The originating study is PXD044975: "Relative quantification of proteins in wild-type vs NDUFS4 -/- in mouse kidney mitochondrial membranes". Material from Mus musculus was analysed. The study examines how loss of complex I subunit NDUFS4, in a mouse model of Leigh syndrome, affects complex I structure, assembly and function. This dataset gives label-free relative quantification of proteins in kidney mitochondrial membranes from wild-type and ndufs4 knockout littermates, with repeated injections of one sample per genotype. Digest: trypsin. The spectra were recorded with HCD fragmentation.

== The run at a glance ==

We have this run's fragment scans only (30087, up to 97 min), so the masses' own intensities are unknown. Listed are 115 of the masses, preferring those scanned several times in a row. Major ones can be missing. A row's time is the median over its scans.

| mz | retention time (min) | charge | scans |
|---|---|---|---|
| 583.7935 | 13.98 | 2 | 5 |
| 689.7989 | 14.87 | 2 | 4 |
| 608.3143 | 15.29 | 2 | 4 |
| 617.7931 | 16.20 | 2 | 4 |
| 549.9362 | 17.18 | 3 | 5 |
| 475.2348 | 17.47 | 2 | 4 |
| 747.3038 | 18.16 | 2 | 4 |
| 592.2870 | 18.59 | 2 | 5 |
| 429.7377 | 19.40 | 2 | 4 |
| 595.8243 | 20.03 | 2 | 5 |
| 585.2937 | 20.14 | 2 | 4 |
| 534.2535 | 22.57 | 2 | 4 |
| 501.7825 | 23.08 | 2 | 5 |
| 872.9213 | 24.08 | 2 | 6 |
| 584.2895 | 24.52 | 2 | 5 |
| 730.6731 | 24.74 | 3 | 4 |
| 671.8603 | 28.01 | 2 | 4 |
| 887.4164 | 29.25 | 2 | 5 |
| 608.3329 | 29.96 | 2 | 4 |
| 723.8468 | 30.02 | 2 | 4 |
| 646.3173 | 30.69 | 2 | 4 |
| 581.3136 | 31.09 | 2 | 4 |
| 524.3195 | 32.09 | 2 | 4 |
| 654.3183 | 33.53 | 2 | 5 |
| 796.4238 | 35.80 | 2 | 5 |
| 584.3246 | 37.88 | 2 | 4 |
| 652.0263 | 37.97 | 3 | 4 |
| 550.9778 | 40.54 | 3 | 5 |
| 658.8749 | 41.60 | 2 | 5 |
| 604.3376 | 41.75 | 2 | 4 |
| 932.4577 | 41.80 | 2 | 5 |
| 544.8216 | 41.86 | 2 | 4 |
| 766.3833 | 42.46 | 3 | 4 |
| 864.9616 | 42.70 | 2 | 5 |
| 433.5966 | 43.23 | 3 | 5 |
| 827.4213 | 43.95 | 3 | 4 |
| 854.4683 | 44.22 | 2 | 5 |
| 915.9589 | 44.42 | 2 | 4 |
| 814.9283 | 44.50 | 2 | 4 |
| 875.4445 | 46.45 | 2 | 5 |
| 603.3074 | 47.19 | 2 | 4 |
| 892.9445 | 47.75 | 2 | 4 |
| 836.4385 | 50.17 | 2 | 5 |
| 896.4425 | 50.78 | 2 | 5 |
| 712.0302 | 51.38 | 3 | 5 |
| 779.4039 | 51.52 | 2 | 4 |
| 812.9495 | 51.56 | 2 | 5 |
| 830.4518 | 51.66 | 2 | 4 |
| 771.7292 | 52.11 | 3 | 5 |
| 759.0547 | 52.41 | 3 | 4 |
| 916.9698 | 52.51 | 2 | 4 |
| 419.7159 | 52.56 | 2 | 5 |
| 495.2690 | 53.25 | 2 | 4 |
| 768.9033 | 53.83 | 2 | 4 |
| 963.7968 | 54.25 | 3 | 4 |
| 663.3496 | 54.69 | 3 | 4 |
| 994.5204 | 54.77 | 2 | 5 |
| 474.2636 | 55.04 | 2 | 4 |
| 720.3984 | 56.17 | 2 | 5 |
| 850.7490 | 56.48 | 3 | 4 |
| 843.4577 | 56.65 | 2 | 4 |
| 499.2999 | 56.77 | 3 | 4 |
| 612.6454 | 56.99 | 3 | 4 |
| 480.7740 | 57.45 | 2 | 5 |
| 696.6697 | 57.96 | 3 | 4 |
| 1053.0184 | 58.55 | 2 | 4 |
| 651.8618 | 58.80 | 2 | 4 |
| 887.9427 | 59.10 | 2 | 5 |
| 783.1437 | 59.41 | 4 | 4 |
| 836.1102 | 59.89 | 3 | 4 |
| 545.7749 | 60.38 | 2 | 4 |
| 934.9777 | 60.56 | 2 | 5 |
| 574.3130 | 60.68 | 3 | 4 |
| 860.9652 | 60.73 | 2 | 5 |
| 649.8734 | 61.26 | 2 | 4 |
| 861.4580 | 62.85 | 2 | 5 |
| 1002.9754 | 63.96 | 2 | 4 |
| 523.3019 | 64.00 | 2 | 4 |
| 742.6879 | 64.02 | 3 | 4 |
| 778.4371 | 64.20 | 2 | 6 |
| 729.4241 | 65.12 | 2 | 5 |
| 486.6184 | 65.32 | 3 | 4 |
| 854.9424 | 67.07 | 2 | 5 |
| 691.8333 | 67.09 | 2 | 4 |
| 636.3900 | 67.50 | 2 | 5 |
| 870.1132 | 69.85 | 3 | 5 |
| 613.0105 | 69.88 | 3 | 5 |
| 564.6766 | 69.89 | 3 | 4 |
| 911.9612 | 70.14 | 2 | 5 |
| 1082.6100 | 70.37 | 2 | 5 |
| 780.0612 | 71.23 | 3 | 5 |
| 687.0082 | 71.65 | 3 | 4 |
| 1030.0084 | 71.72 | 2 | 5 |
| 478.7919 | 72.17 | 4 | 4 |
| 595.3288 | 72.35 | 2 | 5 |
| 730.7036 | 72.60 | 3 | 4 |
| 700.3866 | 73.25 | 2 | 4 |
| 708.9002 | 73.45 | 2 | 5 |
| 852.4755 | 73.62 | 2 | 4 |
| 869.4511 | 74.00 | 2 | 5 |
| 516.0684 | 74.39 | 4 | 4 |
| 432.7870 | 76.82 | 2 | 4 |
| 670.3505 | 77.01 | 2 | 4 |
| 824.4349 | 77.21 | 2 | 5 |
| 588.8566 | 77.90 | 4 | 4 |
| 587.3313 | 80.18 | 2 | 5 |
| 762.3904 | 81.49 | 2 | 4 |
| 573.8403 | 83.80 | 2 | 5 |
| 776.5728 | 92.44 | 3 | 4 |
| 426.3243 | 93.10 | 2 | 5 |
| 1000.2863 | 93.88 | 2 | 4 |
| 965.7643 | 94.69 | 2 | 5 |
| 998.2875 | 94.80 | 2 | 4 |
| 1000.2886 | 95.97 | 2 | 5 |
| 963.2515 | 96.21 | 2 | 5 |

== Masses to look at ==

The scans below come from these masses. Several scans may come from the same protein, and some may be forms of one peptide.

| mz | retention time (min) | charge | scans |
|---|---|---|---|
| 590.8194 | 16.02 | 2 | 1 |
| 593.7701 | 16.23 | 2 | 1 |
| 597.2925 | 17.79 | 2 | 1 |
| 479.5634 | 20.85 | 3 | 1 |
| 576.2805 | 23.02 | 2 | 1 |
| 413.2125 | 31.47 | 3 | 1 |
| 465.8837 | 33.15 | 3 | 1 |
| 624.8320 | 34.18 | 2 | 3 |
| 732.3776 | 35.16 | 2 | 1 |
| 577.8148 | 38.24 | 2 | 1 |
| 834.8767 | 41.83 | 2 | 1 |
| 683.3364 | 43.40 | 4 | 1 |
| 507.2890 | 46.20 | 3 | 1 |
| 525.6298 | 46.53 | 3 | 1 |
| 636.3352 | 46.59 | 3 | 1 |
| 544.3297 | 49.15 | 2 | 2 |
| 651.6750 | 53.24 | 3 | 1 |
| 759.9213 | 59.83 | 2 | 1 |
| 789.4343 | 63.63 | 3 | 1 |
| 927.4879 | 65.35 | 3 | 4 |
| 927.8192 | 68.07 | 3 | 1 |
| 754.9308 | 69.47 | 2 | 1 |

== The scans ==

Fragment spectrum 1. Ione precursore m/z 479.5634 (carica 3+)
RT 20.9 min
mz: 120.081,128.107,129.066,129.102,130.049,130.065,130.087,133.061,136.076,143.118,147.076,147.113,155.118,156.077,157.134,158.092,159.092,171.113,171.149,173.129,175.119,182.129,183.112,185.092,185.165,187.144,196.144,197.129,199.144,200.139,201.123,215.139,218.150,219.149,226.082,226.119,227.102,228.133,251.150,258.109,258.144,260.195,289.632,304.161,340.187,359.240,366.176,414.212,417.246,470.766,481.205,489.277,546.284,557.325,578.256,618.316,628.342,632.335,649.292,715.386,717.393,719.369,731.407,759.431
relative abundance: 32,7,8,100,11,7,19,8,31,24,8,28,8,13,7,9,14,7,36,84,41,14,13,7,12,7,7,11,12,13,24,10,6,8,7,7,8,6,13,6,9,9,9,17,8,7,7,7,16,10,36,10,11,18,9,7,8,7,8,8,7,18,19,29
Peaks accounted for: 158.092: y1-NH3, 175.119: y1, 251.150: b2, 289.632: b5²⁺, 304.161: y2, 366.176: b3, 417.246: y3, 481.205: b4, 546.284: y4, 578.256: b5, 649.292: b6
Candidate peptides:
* HLDDPANQEIER [secure, 99%]
Source protein: Aconitate hydratase, mitochondrial (Aco2, Q99KI0)

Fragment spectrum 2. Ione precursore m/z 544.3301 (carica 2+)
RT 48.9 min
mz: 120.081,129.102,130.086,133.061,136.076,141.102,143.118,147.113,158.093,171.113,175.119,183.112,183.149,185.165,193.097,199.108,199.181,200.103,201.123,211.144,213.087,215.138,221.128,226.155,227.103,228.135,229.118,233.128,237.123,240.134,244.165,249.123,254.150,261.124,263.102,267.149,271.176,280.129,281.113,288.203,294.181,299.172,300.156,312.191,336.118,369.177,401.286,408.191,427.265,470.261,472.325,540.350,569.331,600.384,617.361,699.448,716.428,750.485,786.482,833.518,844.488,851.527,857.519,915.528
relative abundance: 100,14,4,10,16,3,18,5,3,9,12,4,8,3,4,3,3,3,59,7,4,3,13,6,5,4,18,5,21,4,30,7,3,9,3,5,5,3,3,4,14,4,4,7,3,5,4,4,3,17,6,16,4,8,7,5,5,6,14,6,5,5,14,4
Peaks accounted for: 120.081: imm F, 237.123: y2, 240.134: b2-NH3, 294.181: int PLT-H2O, 299.172: int QGL, 312.191: int PLT, 427.265: b4, 540.350: b5, 750.485: b7, 833.518: b8-H2O, 851.527: b8
Candidate peptides:
* KQGLLPLTFA [favoured, 70%]
* other [outside chance, 30%]
Source protein: Aconitate hydratase, mitochondrial (Aco2, Q99KI0), if the peptide is right

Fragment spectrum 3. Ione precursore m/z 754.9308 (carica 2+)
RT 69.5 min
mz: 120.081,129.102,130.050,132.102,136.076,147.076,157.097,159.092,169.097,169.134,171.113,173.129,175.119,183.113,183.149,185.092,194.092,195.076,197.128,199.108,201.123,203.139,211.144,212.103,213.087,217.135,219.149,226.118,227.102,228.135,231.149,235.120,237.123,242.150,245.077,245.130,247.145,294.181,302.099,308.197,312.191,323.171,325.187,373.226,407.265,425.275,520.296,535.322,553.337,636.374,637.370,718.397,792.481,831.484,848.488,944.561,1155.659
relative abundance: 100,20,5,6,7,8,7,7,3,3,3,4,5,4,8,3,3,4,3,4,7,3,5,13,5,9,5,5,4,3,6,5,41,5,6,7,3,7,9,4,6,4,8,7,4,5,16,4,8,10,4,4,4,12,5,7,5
Peaks accounted for: 120.081: imm F, 171.113: int PT-CO, 173.129: int TV-CO, 183.113: int TV-H2O, 199.108: int PT, 201.123: int TV, 219.149: int VF-CO, 237.123: y2, 242.150: int LQ, 245.130: int ML, 247.145: int VF, 294.181: int PTL-H2O, 312.191: int PTL, 373.226: b3, 425.275: int PTLL, 520.296: b4, 553.337: int PTLLQ, 718.397: b6, 831.484: b7, 944.561: b8, 1155.659: b10-H2O
Candidate peptides:
* KMLFPTLLQTVFA [secure, 99%]
Source protein: Transmembrane protein 126A (Tmem126a, Q9D8Y1)

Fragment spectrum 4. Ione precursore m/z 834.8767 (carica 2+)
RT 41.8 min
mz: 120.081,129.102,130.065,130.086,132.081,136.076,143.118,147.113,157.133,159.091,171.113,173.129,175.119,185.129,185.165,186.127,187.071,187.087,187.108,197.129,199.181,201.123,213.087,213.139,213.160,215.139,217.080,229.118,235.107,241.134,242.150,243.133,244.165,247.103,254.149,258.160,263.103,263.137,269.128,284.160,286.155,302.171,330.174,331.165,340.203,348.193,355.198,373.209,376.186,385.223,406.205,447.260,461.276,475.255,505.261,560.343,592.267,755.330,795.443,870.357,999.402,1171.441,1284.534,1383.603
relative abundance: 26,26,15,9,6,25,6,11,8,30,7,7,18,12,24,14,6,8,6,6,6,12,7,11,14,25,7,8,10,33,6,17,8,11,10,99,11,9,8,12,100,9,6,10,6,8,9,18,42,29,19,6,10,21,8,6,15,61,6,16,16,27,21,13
Peaks accounted for: 136.076: imm Y, 143.118: int IG-CO, 159.091: imm W, 171.113: int IG, 175.119: y1, 185.165: int VI-CO, 187.071: int GE, 213.160: int VI, 258.160: a2, 286.155: b2, 385.223: b3, 406.205: y4, 592.267: y6, 755.330: y7, 870.357: y8, 999.402: y9, 1171.441: y11, 1284.534: y12, 1383.603: y13
Candidate peptides:
* WVVIGDEN[Deamidated]YGEGSSR [secure, 99%]
Source protein: Aconitate hydratase, mitochondrial (Aco2, Q99KI0)

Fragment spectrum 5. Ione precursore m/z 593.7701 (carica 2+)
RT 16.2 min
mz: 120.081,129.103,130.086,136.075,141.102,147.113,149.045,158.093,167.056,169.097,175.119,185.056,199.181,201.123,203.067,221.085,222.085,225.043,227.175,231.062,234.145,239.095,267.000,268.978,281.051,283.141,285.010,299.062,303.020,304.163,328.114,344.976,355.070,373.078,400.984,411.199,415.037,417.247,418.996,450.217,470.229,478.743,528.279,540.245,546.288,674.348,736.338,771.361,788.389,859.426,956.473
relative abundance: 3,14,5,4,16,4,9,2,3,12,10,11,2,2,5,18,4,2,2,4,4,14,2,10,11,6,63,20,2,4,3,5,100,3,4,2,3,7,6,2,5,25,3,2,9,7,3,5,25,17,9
Relative to scan 1, this peptide measures about 250.14 Da lighter. Shared peaks include that scan's y1, y2, y3 and y4. Moved by the same mass: that scan's b4 to 231.062 (b2 here), b5 to 328.114 (b3 here).
Peaks accounted for: 158.093: y1-NH3, 175.119: y1, 203.067: a2, 231.062: b2, 283.141: int PAN, 304.163: y2, 328.114: b3, 411.199: int PANQ, 417.247: y3, 470.229: y8-NH3²⁺, 478.743: y8²⁺, 528.279: y4-H2O, 540.245: int PANQE, 546.288: y4, 674.348: y5, 771.361: y6-NH3, 788.389: y6, 859.426: y7, 956.473: y8
Candidate peptides:
* DDPANQEIER [secure, 99%]
Source protein: Aconitate hydratase, mitochondrial (Aco2, Q99KI0)

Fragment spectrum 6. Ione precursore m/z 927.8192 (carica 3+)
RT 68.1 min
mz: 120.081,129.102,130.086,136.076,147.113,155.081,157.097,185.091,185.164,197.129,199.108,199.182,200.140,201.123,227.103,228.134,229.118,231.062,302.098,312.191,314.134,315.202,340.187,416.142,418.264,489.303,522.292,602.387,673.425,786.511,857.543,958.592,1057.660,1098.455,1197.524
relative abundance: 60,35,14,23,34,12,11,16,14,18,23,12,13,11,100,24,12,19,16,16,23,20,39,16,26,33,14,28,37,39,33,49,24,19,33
Peaks accounted for: 120.081: imm F, 129.102: y1-H2O, 130.086: y1-NH3, 147.113: y1, 157.097: int SP-CO, 185.091: int SP, 199.108: int PE-CO, 201.123: y4-NH3²⁺, 227.103: int PE, 231.062: b2, 302.098: b3, 314.134: int SPE, 340.187: int PEI, 416.142: b4, 418.264: y4, 489.303: y5, 602.387: y6, 673.425: y7, 786.511: y8, 857.543: y9, 958.592: y10, 1057.660: y11, 1098.455: b10, 1197.524: b11
Candidate peptides:
* N[Deamidated]DANPETHAFVTSPEIVTALAIAGTLK [secure, 98%]
Source protein: Aconitate hydratase, mitochondrial (Aco2, Q99KI0)

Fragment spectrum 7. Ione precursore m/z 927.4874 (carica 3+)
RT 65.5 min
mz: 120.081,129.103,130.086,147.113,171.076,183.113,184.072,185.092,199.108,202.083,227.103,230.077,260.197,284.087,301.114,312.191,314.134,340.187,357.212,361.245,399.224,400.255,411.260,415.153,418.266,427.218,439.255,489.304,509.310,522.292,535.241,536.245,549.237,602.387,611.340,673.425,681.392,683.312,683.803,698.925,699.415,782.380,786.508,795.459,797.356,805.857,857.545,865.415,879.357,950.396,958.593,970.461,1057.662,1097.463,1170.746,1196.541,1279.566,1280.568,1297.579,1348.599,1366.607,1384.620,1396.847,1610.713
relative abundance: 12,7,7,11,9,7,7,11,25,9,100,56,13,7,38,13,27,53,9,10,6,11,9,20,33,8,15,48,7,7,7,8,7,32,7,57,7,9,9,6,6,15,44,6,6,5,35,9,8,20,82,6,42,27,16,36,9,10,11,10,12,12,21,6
Compared with scan 6, the neutral mass is about 1.00 Da lighter. Recurring here: scan 6's y4, y5, y6, y7, y8, y9, y10 and y11. Shifted by that mass: that scan's b4 to 415.153, b10 to 1097.463, b11 to 1196.541.
Peaks accounted for: 120.081: imm F, 129.103: y1-H2O, 130.086: y1-NH3, 147.113: y1, 185.092: int SP, 199.108: int PE-CO, 202.083: a2, 227.103: int PE, 230.077: b2, 260.197: y2, 284.087: b3-NH3, 301.114: b3, 314.134: int SPE, 340.187: int PEI, 357.212: int TALA, 361.245: y3, 400.255: y4-H2O, 415.153: b4, 418.266: y4, 427.218: int SPEI, 439.255: int PEIV, 489.304: y5, 536.245: int PETHA, 549.237: b10²⁺, 602.387: y6, 611.340: int PEIVTA, 673.425: y7, 683.312: int PETHAF, 683.803: b13-H2O²⁺, 698.925: y14²⁺, 786.508: y8, 805.857: b15²⁺, 857.545: y9, 879.357: b8, 950.396: b9, 958.593: y10, 1057.662: y11, 1097.463: b10, 1170.746: y12, 1196.541: b11, 1279.566: b12-H2O, 1280.568: b12-H2O iso1, 1297.579: b12, 1366.607: b13-H2O, 1384.620: b13, 1396.847: y14, 1610.713: b15
Candidate peptides:
* NDANPETHAFVTSPEIVTALAIAGTLK [secure, 99%]
Source protein: Aconitate hydratase, mitochondrial (Aco2, Q99KI0)

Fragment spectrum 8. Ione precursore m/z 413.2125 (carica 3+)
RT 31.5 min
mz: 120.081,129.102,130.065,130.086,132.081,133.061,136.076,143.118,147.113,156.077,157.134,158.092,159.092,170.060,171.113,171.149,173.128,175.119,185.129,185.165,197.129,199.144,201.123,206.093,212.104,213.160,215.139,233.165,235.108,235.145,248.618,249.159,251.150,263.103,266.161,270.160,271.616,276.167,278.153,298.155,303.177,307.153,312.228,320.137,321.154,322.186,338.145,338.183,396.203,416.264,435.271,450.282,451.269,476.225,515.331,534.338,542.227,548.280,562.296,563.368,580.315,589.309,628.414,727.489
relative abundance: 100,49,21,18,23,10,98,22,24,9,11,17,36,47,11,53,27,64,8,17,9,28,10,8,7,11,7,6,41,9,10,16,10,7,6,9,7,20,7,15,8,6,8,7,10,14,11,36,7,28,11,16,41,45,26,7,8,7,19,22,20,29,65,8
Peaks accounted for: 136.076: imm Y, 158.092: b2²⁺, 159.092: imm W, 175.119: y1, 271.616: b4-NH3²⁺, 298.155: b2-NH3, 321.154: y2-NH3, 338.183: y2, 451.269: y3, 542.227: b4-NH3, 562.296: y4-H2O, 580.315: y4
Candidate peptides:
* WKEDVELYR [probable, 85%]
* other [outside chance, 15%]
Source protein: Apolipoprotein A-I (Apoa1, Q00623)
Apparently also in the isolation window: VVLVLAGR (2+), giving 199.144: b2, 303.177: y3, 312.228: b3, 416.264: y4, 515.331: y5, 628.414: y6

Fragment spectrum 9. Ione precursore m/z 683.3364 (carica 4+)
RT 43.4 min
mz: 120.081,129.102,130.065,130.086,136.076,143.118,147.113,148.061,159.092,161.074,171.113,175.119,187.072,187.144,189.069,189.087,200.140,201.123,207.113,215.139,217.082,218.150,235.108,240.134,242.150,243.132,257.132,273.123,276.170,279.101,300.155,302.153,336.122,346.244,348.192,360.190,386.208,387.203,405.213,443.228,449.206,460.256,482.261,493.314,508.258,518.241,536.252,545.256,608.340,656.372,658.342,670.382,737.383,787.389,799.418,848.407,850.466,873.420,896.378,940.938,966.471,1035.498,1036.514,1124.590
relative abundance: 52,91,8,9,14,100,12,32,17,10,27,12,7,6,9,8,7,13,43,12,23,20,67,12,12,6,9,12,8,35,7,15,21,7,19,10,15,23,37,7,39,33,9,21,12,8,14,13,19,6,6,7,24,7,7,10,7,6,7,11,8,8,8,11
Peaks accounted for: 120.081: imm F, 129.102: y1-H2O, 130.086: y1-NH3, 143.118: a2, 147.113: y1, 159.092: imm W, 171.113: b2, 200.140: y2-H2O, 201.123: y2-NH3, 218.150: y2, 300.155: b3, 346.244: y3, 360.190: y6-H2O²⁺, 493.314: y4, 608.340: y5, 670.382: b6, 737.383: y6, 799.418: b7, 850.466: y7, 873.420: y15²⁺, 940.938: b16²⁺
Candidate peptides:
* AVEEKIEWLESHQDADIEDFKAK [secure, 99%]
Source protein: Endoplasmic reticulum chaperone BiP (Hspa5, P20029)

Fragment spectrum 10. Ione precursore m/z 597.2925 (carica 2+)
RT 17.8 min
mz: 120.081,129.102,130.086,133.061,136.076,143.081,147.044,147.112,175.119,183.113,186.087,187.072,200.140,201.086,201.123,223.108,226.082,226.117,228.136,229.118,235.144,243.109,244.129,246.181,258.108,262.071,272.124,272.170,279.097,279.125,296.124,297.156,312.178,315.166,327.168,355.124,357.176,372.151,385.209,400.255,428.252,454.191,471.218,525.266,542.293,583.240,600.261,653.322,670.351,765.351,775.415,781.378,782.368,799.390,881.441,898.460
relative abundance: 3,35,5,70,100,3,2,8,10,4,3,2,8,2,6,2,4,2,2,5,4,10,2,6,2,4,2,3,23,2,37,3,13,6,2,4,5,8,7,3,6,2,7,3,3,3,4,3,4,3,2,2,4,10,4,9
Peaks accounted for: 133.061: y1, 136.076: imm Y, 183.113: b2-NH3, 200.140: b2, 201.123: int DI-CO, 228.136: int IN, 229.118: int DI, 243.109: int NQ, 244.129: int KD, 258.108: int QE, 279.097: y2-NH3, 296.124: y2, 297.156: b3-H2O, 315.166: b3, 327.168: b6-NH3²⁺, 357.176: int QEV, 372.151: int NQE, 400.255: a4, 428.252: b4, 471.218: int DINQ, 525.266: b5-NH3, 542.293: b5, 653.322: b6-NH3, 670.351: b6, 781.378: b7-H2O, 782.368: b7-NH3, 799.390: b7, 881.441: b8-NH3, 898.460: b8
Candidate peptides:
* AKDINQEVYN [secure, 99%]
Source protein: Aconitate hydratase, mitochondrial (Aco2, Q99KI0)

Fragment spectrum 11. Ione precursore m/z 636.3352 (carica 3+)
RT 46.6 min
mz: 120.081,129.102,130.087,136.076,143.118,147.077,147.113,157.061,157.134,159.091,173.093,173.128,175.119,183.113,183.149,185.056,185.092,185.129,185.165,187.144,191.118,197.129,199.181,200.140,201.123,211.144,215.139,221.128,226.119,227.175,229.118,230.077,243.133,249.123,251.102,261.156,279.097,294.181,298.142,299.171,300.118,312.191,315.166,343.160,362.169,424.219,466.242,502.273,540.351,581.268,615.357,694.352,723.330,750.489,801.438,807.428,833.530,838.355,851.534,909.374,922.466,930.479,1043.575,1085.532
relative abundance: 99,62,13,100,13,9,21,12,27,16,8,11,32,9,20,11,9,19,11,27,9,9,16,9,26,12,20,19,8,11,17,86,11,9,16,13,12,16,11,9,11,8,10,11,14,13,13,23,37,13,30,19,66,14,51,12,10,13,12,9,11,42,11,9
Peaks accounted for: 120.081: b2-H2O²⁺, 129.102: y1-H2O, 130.087: y1-NH3, 136.076: imm Y, 147.113: y1, 261.156: y2, 294.181: int PLT-H2O, 299.171: int QGL, 300.118: int DPS, 312.191: int PLT, 362.169: y6²⁺, 424.219: y3, 540.351: b5, 723.330: y6, 750.489: b7, 833.530: b8-H2O, 838.355: y7, 851.534: b8
Candidate peptides:
* KQGLLPLTFADPSDYNK [secure, 99%]
Source protein: Aconitate hydratase, mitochondrial (Aco2, Q99KI0)

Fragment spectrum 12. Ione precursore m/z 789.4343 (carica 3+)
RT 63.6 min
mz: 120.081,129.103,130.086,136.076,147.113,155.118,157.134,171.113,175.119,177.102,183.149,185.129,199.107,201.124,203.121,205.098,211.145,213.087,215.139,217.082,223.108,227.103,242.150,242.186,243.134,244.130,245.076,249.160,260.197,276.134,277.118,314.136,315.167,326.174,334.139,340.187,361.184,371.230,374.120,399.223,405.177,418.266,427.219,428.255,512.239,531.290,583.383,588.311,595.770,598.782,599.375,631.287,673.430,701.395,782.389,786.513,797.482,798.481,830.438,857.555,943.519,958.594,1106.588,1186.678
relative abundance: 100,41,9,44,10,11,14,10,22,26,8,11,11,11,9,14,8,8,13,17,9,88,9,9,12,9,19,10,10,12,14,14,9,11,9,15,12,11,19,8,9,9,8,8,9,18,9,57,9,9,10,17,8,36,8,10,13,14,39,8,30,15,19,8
Compared with scan 7, the neutral mass is about 414.16 Da lighter. Recurring here: that scan's y1, y2, y4, y7, y8, y9 and y10. Shifted by that mass, divided by the ion's charge: scan 7's b11 to 782.389 (b7 here), b15²⁺ to 598.782 (b11²⁺ here).
Peaks accounted for: 120.081: imm F, 129.103: y1-H2O, 130.086: y1-NH3, 147.113: y1, 199.107: a2, 201.124: y4-NH3²⁺, 227.103: b2, 242.150: int IAG, 242.186: y2-H2O, 260.197: y2, 314.136: int SPE, 340.187: int PEI, 418.266: y4, 427.219: int SPEI, 598.782: b11²⁺, 673.430: y7, 782.389: b7, 786.513: y8, 857.555: y9, 958.594: y10
Candidate peptides:
* PETHAFVTSPEIVTALAIAGTLK [probable, 90%]
Source protein: Aconitate hydratase, mitochondrial (Aco2, Q99KI0)

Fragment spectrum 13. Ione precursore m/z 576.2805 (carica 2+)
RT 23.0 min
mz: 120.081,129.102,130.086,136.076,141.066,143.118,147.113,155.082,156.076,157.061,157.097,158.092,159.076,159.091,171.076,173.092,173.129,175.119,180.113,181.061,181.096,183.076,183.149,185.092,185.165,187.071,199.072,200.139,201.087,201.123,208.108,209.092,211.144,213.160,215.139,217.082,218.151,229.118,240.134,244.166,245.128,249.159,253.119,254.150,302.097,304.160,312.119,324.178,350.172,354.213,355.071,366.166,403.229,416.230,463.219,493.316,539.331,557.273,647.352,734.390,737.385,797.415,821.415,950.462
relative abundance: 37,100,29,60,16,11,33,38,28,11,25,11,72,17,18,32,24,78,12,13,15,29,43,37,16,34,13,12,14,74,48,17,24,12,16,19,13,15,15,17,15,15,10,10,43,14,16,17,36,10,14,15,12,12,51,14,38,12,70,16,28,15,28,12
Against scan 9, the neutral mass is about 1578.77 Da lighter. The peaks in common include that scan's y1, y2, y4 and y6.
Peaks accounted for: 120.081: imm F, 129.102: y1-H2O, 130.086: y1-NH3, 147.113: y1, 159.076: a2, 187.071: b2, 200.139: y2-H2O, 201.123: y2-NH3, 218.151: y2, 302.097: b3, 493.316: y4, 737.385: y6
Candidate peptides:
* DADIEDFKAK [secure, 99%]
Source protein: Endoplasmic reticulum chaperone BiP (Hspa5, P20029)

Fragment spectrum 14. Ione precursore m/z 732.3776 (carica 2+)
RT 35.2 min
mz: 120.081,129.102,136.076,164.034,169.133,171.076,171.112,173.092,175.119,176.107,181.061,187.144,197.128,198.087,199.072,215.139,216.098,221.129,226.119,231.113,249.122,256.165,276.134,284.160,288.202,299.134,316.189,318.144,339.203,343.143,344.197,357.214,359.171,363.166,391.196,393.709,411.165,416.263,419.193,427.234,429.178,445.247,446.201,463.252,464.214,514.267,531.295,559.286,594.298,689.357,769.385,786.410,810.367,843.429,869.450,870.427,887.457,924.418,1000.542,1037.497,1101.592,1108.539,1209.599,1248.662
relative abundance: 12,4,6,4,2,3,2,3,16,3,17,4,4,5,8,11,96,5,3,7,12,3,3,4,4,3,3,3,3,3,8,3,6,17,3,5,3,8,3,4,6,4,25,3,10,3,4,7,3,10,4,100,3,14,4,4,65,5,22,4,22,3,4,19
Peaks accounted for: 120.081: imm F, 175.119: y1, 187.144: int TI-CO, 197.128: int TI-H2O, 198.087: b2-H2O, 199.072: b2-NH3, 215.139: int TI, 216.098: b2, 221.129: int FT-CO, 231.113: int FT-H2O, 249.122: int FT, 276.134: int QF, 288.202: y2, 316.189: int TIT, 363.166: b3, 393.709: y7²⁺, 416.263: y3, 446.201: b4-H2O, 463.252: int FTIT, 464.214: b4, 559.286: b5-H2O, 689.357: y6, 769.385: y7-NH3, 786.410: y7, 869.450: y8-H2O, 870.427: y8-NH3, 887.457: y8, 1000.542: y9, 1101.592: y10, 1248.662: y11
Candidate peptides:
* SQFTITPGSEQIR [secure, 99%]
Source protein: Aconitate hydratase, mitochondrial (Aco2, Q99KI0)

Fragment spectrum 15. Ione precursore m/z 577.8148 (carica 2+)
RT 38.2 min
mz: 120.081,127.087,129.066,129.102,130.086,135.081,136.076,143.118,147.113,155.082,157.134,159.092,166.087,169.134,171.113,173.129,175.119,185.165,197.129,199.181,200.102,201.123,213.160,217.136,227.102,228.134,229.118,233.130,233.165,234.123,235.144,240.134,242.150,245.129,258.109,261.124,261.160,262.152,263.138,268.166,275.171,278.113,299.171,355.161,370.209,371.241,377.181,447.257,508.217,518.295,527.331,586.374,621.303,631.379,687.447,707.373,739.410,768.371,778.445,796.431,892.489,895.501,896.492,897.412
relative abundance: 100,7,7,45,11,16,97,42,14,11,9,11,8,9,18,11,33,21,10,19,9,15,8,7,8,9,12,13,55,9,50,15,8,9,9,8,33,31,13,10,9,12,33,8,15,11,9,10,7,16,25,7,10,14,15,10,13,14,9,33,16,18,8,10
Peaks accounted for: 120.081: imm F, 129.102: y1-H2O, 130.086: y1-NH3, 136.076: imm Y, 147.113: y1, 200.102: int AGA, 201.123: y2-NH3, 235.144: a2, 245.129: b2-H2O, 263.138: b2, 275.171: y3, 377.181: b3, 447.257: y5, 518.295: y6, 631.379: y7, 778.445: y8, 892.489: y9
Candidate peptides:
* VYNFLATAGAK [secure, 99%]
Source protein: Aconitate hydratase, mitochondrial (Aco2, Q99KI0)

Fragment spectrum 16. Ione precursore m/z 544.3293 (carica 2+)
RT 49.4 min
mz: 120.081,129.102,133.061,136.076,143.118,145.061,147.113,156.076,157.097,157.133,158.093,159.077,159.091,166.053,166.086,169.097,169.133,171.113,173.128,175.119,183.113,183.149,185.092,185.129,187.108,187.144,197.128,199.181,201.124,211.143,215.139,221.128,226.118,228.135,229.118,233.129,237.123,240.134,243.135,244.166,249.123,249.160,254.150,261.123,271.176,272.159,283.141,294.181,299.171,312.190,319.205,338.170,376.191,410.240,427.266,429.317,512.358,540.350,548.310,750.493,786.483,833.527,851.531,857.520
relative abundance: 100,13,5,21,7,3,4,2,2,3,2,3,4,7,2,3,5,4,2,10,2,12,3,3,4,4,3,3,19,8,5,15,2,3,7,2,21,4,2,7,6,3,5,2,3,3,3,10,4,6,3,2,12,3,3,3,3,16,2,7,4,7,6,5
Relative to scan 11, this peptide measures about 819.34 Da lighter. The peaks in common include scan 11's b5, b7 and b8.
Peaks accounted for: 120.081: imm F, 237.123: y2, 240.134: b2-NH3, 294.181: int PLT-H2O, 299.171: int QGL, 312.190: int PLT, 319.205: b6²⁺, 338.170: y3, 410.240: b4-NH3, 427.266: b4, 512.358: a5, 540.350: b5, 548.310: y5, 750.493: b7, 833.527: b8-H2O, 851.531: b8
Candidate peptides:
* KQGLLPLTFA [secure, 99%]
Source protein: Aconitate hydratase, mitochondrial (Aco2, Q99KI0)

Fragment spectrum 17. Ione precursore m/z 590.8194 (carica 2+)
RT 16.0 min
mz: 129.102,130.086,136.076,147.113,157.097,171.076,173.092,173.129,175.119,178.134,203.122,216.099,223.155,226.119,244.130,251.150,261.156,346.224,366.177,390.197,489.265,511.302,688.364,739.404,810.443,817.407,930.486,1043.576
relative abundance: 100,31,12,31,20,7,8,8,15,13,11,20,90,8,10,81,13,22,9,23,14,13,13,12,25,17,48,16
Peaks accounted for: 129.102: y1-H2O, 130.086: y1-NH3, 147.113: y1, 157.097: int VG, 223.155: a2, 251.150: b2, 346.224: b3-H2O, 390.197: y4, 489.265: y5, 688.364: y7, 817.407: y8, 930.486: y9, 1043.576: y10
Candidate peptides:
* HLIEAQVGGEK [secure, 99%]
Source protein: Aconitate hydratase, mitochondrial (Aco2, Q99KI0)

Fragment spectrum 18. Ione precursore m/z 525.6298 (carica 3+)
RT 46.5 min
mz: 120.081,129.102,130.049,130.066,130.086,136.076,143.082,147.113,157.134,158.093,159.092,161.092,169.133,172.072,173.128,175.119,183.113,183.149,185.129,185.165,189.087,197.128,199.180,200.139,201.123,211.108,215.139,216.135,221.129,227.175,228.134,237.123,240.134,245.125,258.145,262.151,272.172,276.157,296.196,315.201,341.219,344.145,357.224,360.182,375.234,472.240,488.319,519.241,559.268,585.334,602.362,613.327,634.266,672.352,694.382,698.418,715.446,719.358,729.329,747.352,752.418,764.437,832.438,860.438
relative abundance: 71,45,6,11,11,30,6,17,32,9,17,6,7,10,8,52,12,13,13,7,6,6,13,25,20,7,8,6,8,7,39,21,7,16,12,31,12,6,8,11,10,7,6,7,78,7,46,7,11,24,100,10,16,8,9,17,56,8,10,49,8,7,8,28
Peaks accounted for: 158.093: y1-NH3, 161.092: a2, 173.128: int IS-CO, 175.119: y1, 183.113: int IS-H2O, 189.087: b2, 199.180: int LI-CO, 200.139: int LN-CO, 201.123: int IS, 216.135: int SK, 227.175: int LI, 228.134: int LN, 245.125: y2-NH3, 262.151: y2, 341.219: int ILN, 344.145: int DDL, 357.224: y3-H2O, 375.234: y3, 472.240: int KDDL, 488.319: y4, 519.241: b5, 585.334: y5-NH3, 602.362: y5, 634.266: b6, 698.418: y6-NH3, 715.446: y6, 719.358: a7, 747.352: b7, 832.438: a8, 860.438: b8
Candidate peptides:
* STSKDDLILNIISR [secure, 99%]
Source protein: Transmembrane protein 126A (Tmem126a, Q9D8Y1)

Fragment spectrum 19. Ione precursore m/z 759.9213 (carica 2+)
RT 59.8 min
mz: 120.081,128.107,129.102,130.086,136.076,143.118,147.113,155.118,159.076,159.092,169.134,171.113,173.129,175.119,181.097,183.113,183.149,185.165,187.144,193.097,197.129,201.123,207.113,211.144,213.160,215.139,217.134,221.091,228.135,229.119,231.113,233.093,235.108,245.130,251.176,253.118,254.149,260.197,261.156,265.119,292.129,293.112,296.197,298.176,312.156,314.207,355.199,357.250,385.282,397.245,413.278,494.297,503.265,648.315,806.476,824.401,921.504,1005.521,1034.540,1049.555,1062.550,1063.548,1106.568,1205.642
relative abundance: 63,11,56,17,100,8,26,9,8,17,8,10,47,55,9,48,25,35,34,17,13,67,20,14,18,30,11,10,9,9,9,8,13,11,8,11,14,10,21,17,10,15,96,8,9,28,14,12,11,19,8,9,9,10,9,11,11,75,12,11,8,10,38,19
Peaks accounted for: 120.081: imm F, 173.129: a2, 175.119: y1, 183.113: b2-H2O, 185.165: int LV-CO, 187.144: int TL-CO, 197.129: int TL-H2O, 201.123: b2, 213.160: int LV, 215.139: int TL, 217.134: int PF-CO, 228.135: int LN, 245.130: int PF, 296.197: b3-H2O, 298.176: int VTP, 314.207: b3, 385.282: a4, 413.278: b4, 503.265: y8²⁺, 648.315: y5, 1005.521: y8, 1106.568: y9, 1205.642: y10
Candidate peptides:
* VTLVTPFLLNMDR [secure, 99%]
Source protein: NAD(P)H oxidoreductase RTN4IP1, mitochondrial (Rtn4ip1, Q924D0)

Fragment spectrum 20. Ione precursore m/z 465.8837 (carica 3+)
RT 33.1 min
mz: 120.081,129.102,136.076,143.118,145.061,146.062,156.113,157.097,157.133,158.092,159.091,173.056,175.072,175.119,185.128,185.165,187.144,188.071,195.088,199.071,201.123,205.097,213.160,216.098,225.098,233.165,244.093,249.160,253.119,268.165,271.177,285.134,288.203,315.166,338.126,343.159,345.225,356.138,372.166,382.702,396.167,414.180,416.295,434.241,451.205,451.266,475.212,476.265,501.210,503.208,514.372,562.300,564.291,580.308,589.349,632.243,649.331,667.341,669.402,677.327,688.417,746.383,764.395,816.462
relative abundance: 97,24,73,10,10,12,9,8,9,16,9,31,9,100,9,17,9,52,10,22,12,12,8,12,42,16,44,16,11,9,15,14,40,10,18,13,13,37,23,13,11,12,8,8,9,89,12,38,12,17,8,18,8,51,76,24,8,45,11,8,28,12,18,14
Peaks accounted for: 120.081: imm F, 136.076: imm Y, 158.092: y1-NH3, 175.119: y1, 225.098: int SH, 271.177: y2-NH3, 285.134: int HF, 288.203: y2, 338.126: b3-H2O, 356.138: b3, 372.166: int SHF, 382.702: y6²⁺, 396.167: int HFE-H2O, 414.180: int HFE, 434.241: y3-NH3, 451.266: y3, 475.212: a4, 501.210: int SHFE, 503.208: b4, 562.300: y4-H2O, 580.308: y4, 632.243: b5, 649.331: y5-H2O, 667.341: y5, 746.383: y6-H2O, 764.395: y6
Candidate peptides:
* MSHFEPSEYIR [secure, 99%]
Source protein: Aconitate hydratase, mitochondrial (Aco2, Q99KI0)

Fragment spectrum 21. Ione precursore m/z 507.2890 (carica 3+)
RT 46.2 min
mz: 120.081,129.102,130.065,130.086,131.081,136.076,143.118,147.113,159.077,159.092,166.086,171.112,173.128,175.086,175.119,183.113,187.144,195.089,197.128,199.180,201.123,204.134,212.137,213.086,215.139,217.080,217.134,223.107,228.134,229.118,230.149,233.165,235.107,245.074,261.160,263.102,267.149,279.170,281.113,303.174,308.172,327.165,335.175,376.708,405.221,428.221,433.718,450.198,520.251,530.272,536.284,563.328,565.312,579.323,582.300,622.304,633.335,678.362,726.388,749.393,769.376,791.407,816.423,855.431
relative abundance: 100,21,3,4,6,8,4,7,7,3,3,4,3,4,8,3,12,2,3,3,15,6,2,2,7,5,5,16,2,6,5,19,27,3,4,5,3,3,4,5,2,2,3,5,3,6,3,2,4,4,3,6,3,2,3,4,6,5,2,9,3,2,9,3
Peaks accounted for: 120.081: imm F, 129.102: y1-H2O, 130.086: y1-NH3, 147.113: y1, 159.092: imm W, 204.134: y2, 233.165: a2, 261.160: b2, 678.362: b12-H2O²⁺, 816.423: y7
Candidate peptides:
* FITLTKPTWLDGK [uncertain, 40%]
* other [uncertain, 60%]
Source protein: Peptidyl-prolyl cis-trans isomerase C (Ppic, P30412), if the peptide is right

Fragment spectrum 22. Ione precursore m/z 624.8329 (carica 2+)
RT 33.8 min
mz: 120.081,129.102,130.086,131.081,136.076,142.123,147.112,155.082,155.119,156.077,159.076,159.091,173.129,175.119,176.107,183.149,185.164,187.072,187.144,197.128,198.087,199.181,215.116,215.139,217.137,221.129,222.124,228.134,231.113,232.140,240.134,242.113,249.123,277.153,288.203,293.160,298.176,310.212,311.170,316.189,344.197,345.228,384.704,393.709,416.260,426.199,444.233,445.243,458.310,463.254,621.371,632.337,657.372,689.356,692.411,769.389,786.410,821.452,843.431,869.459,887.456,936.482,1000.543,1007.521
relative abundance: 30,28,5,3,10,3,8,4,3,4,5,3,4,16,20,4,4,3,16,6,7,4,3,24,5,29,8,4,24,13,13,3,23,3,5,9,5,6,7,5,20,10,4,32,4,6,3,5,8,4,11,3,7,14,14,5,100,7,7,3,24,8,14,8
Compared with scan 14, the neutral mass is about 215.09 Da lighter. Shared peaks include scan 14's y1, y2, y3, y6, y7, y7²⁺, y8 and y9. Shifted by that mass: scan 14's b4 to 249.123 (b2 here).
Peaks accounted for: 120.081: imm F, 155.082: int PG, 175.119: y1, 187.144: int TI-CO, 197.128: int TI-H2O, 215.139: int TI, 221.129: a2, 231.113: b2-H2O, 242.113: int PGS, 249.123: b2, 288.203: y2, 298.176: int TIT-H2O, 316.189: int TIT, 344.197: b3-H2O, 384.704: y7-H2O²⁺, 393.709: y7²⁺, 416.260: y3, 444.233: y8²⁺, 445.243: b4-H2O, 463.254: b4, 632.337: y5, 689.356: y6, 769.389: y7-NH3, 786.410: y7, 887.456: y8, 1000.543: y9
Candidate peptides:
* FTITPGSEQIR [secure, 99%]
Source protein: Aconitate hydratase, mitochondrial (Aco2, Q99KI0)

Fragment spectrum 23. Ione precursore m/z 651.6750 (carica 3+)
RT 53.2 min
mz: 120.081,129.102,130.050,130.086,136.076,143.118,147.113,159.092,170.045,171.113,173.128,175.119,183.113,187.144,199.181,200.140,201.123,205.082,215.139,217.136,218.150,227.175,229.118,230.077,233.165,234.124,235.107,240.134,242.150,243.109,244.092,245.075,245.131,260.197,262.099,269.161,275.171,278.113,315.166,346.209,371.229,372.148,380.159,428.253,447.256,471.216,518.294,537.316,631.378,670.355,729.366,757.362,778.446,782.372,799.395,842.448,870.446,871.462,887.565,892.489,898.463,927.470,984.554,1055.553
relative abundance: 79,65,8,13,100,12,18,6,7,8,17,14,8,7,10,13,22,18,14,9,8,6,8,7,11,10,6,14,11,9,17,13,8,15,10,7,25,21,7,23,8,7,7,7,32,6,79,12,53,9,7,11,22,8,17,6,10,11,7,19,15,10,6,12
Compared with scan 10, this peptide measures about 759.43 Da heavier. The peaks in common include scan 10's b2, b3, b4, b6, b7 and b8. Moved by the same mass: scan 10's y1 to 892.489 (y9 here), y2 to 1055.553 (y10 here).
Peaks accounted for: 120.081: imm F, 129.102: y1-H2O, 130.086: y1-NH3, 136.076: imm Y, 147.113: y1, 183.113: b2-NH3, 200.140: b2, 201.123: y2-NH3, 218.150: y2, 229.118: int DI, 243.109: int NQ, 275.171: y3, 278.113: int YN, 315.166: b3, 346.209: y4, 372.148: int NQE, 428.253: b4, 447.256: y5, 518.294: y6, 631.378: y7, 670.355: b6, 778.446: y8, 782.372: b7-NH3, 799.395: b7, 892.489: y9, 898.463: b8, 1055.553: y10
Candidate peptides:
* AKDINQEVYNFLATAGAK [secure, 99%]
Source protein: Aconitate hydratase, mitochondrial (Aco2, Q99KI0)

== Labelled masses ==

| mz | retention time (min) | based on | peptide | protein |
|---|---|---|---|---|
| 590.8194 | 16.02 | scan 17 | HLIEAQVGGEK | Aco2 |
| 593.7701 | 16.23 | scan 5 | DDPANQEIER | Aco2 |
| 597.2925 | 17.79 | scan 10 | AKDINQEVYN | Aco2 |
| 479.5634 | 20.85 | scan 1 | HLDDPANQEIER | Aco2 |
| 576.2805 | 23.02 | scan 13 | DADIEDFKAK | Hspa5 |
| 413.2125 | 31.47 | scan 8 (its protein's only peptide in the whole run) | WKEDVELYR | Apoa1 (rests on one peptide) |
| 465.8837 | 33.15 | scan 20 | MSHFEPSEYIR | Aco2 |
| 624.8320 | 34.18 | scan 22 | FTITPGSEQIR | Aco2 |
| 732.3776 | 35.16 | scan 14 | SQFTITPGSEQIR | Aco2 |
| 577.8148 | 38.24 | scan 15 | VYNFLATAGAK | Aco2 |
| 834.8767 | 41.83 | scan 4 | WVVIGDEN[Deamidated]YGEGSSR | Aco2 |
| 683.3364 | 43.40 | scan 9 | AVEEKIEWLESHQDADIEDFKAK | Hspa5 |
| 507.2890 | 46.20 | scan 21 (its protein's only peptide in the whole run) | FITLTKPTWLDGK (only a guess) | Ppic, if the peptide is right (rests on one peptide) |
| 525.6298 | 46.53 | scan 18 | STSKDDLILNIISR | Tmem126a |
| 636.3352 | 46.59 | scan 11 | KQGLLPLTFADPSDYNK | Aco2 |
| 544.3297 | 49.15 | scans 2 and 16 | KQGLLPLTFA | Aco2 |
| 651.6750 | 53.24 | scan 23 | AKDINQEVYNFLATAGAK | Aco2 |
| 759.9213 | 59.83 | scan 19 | VTLVTPFLLNMDR | Rtn4ip1 |
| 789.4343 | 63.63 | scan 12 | PETHAFVTSPEIVTALAIAGTLK | Aco2 |
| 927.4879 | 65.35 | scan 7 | NDANPETHAFVTSPEIVTALAIAGTLK | Aco2 |
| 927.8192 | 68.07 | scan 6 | N[Deamidated]DANPETHAFVTSPEIVTALAIAGTLK | Aco2 |
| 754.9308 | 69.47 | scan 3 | KMLFPTLLQTVFA | Tmem126a |

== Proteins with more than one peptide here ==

- Scans 1, 4, 5, 6, 7, 10, 11, 12, 14, 15, 16, 17, 20, 22 and 23: 14 peptides of Aconitate hydratase, mitochondrial (Aco2, Q99KI0). These scans cover residues 34-44, 73-84, 128-138, 143-160, 412-424, 480-506, 657-671 and 701-717 of its 780 residues. Scan 2 may belong here too.
- Scans 3 and 18: 2 peptides of Transmembrane protein 126A (Tmem126a, Q9D8Y1). These scans cover residues 7-20 and 159-171 of its 196 residues.
- Scans 9 and 13: 2 peptides of Endoplasmic reticulum chaperone BiP (Hspa5, P20029). These scans cover residues 598-620 of its 655 residues.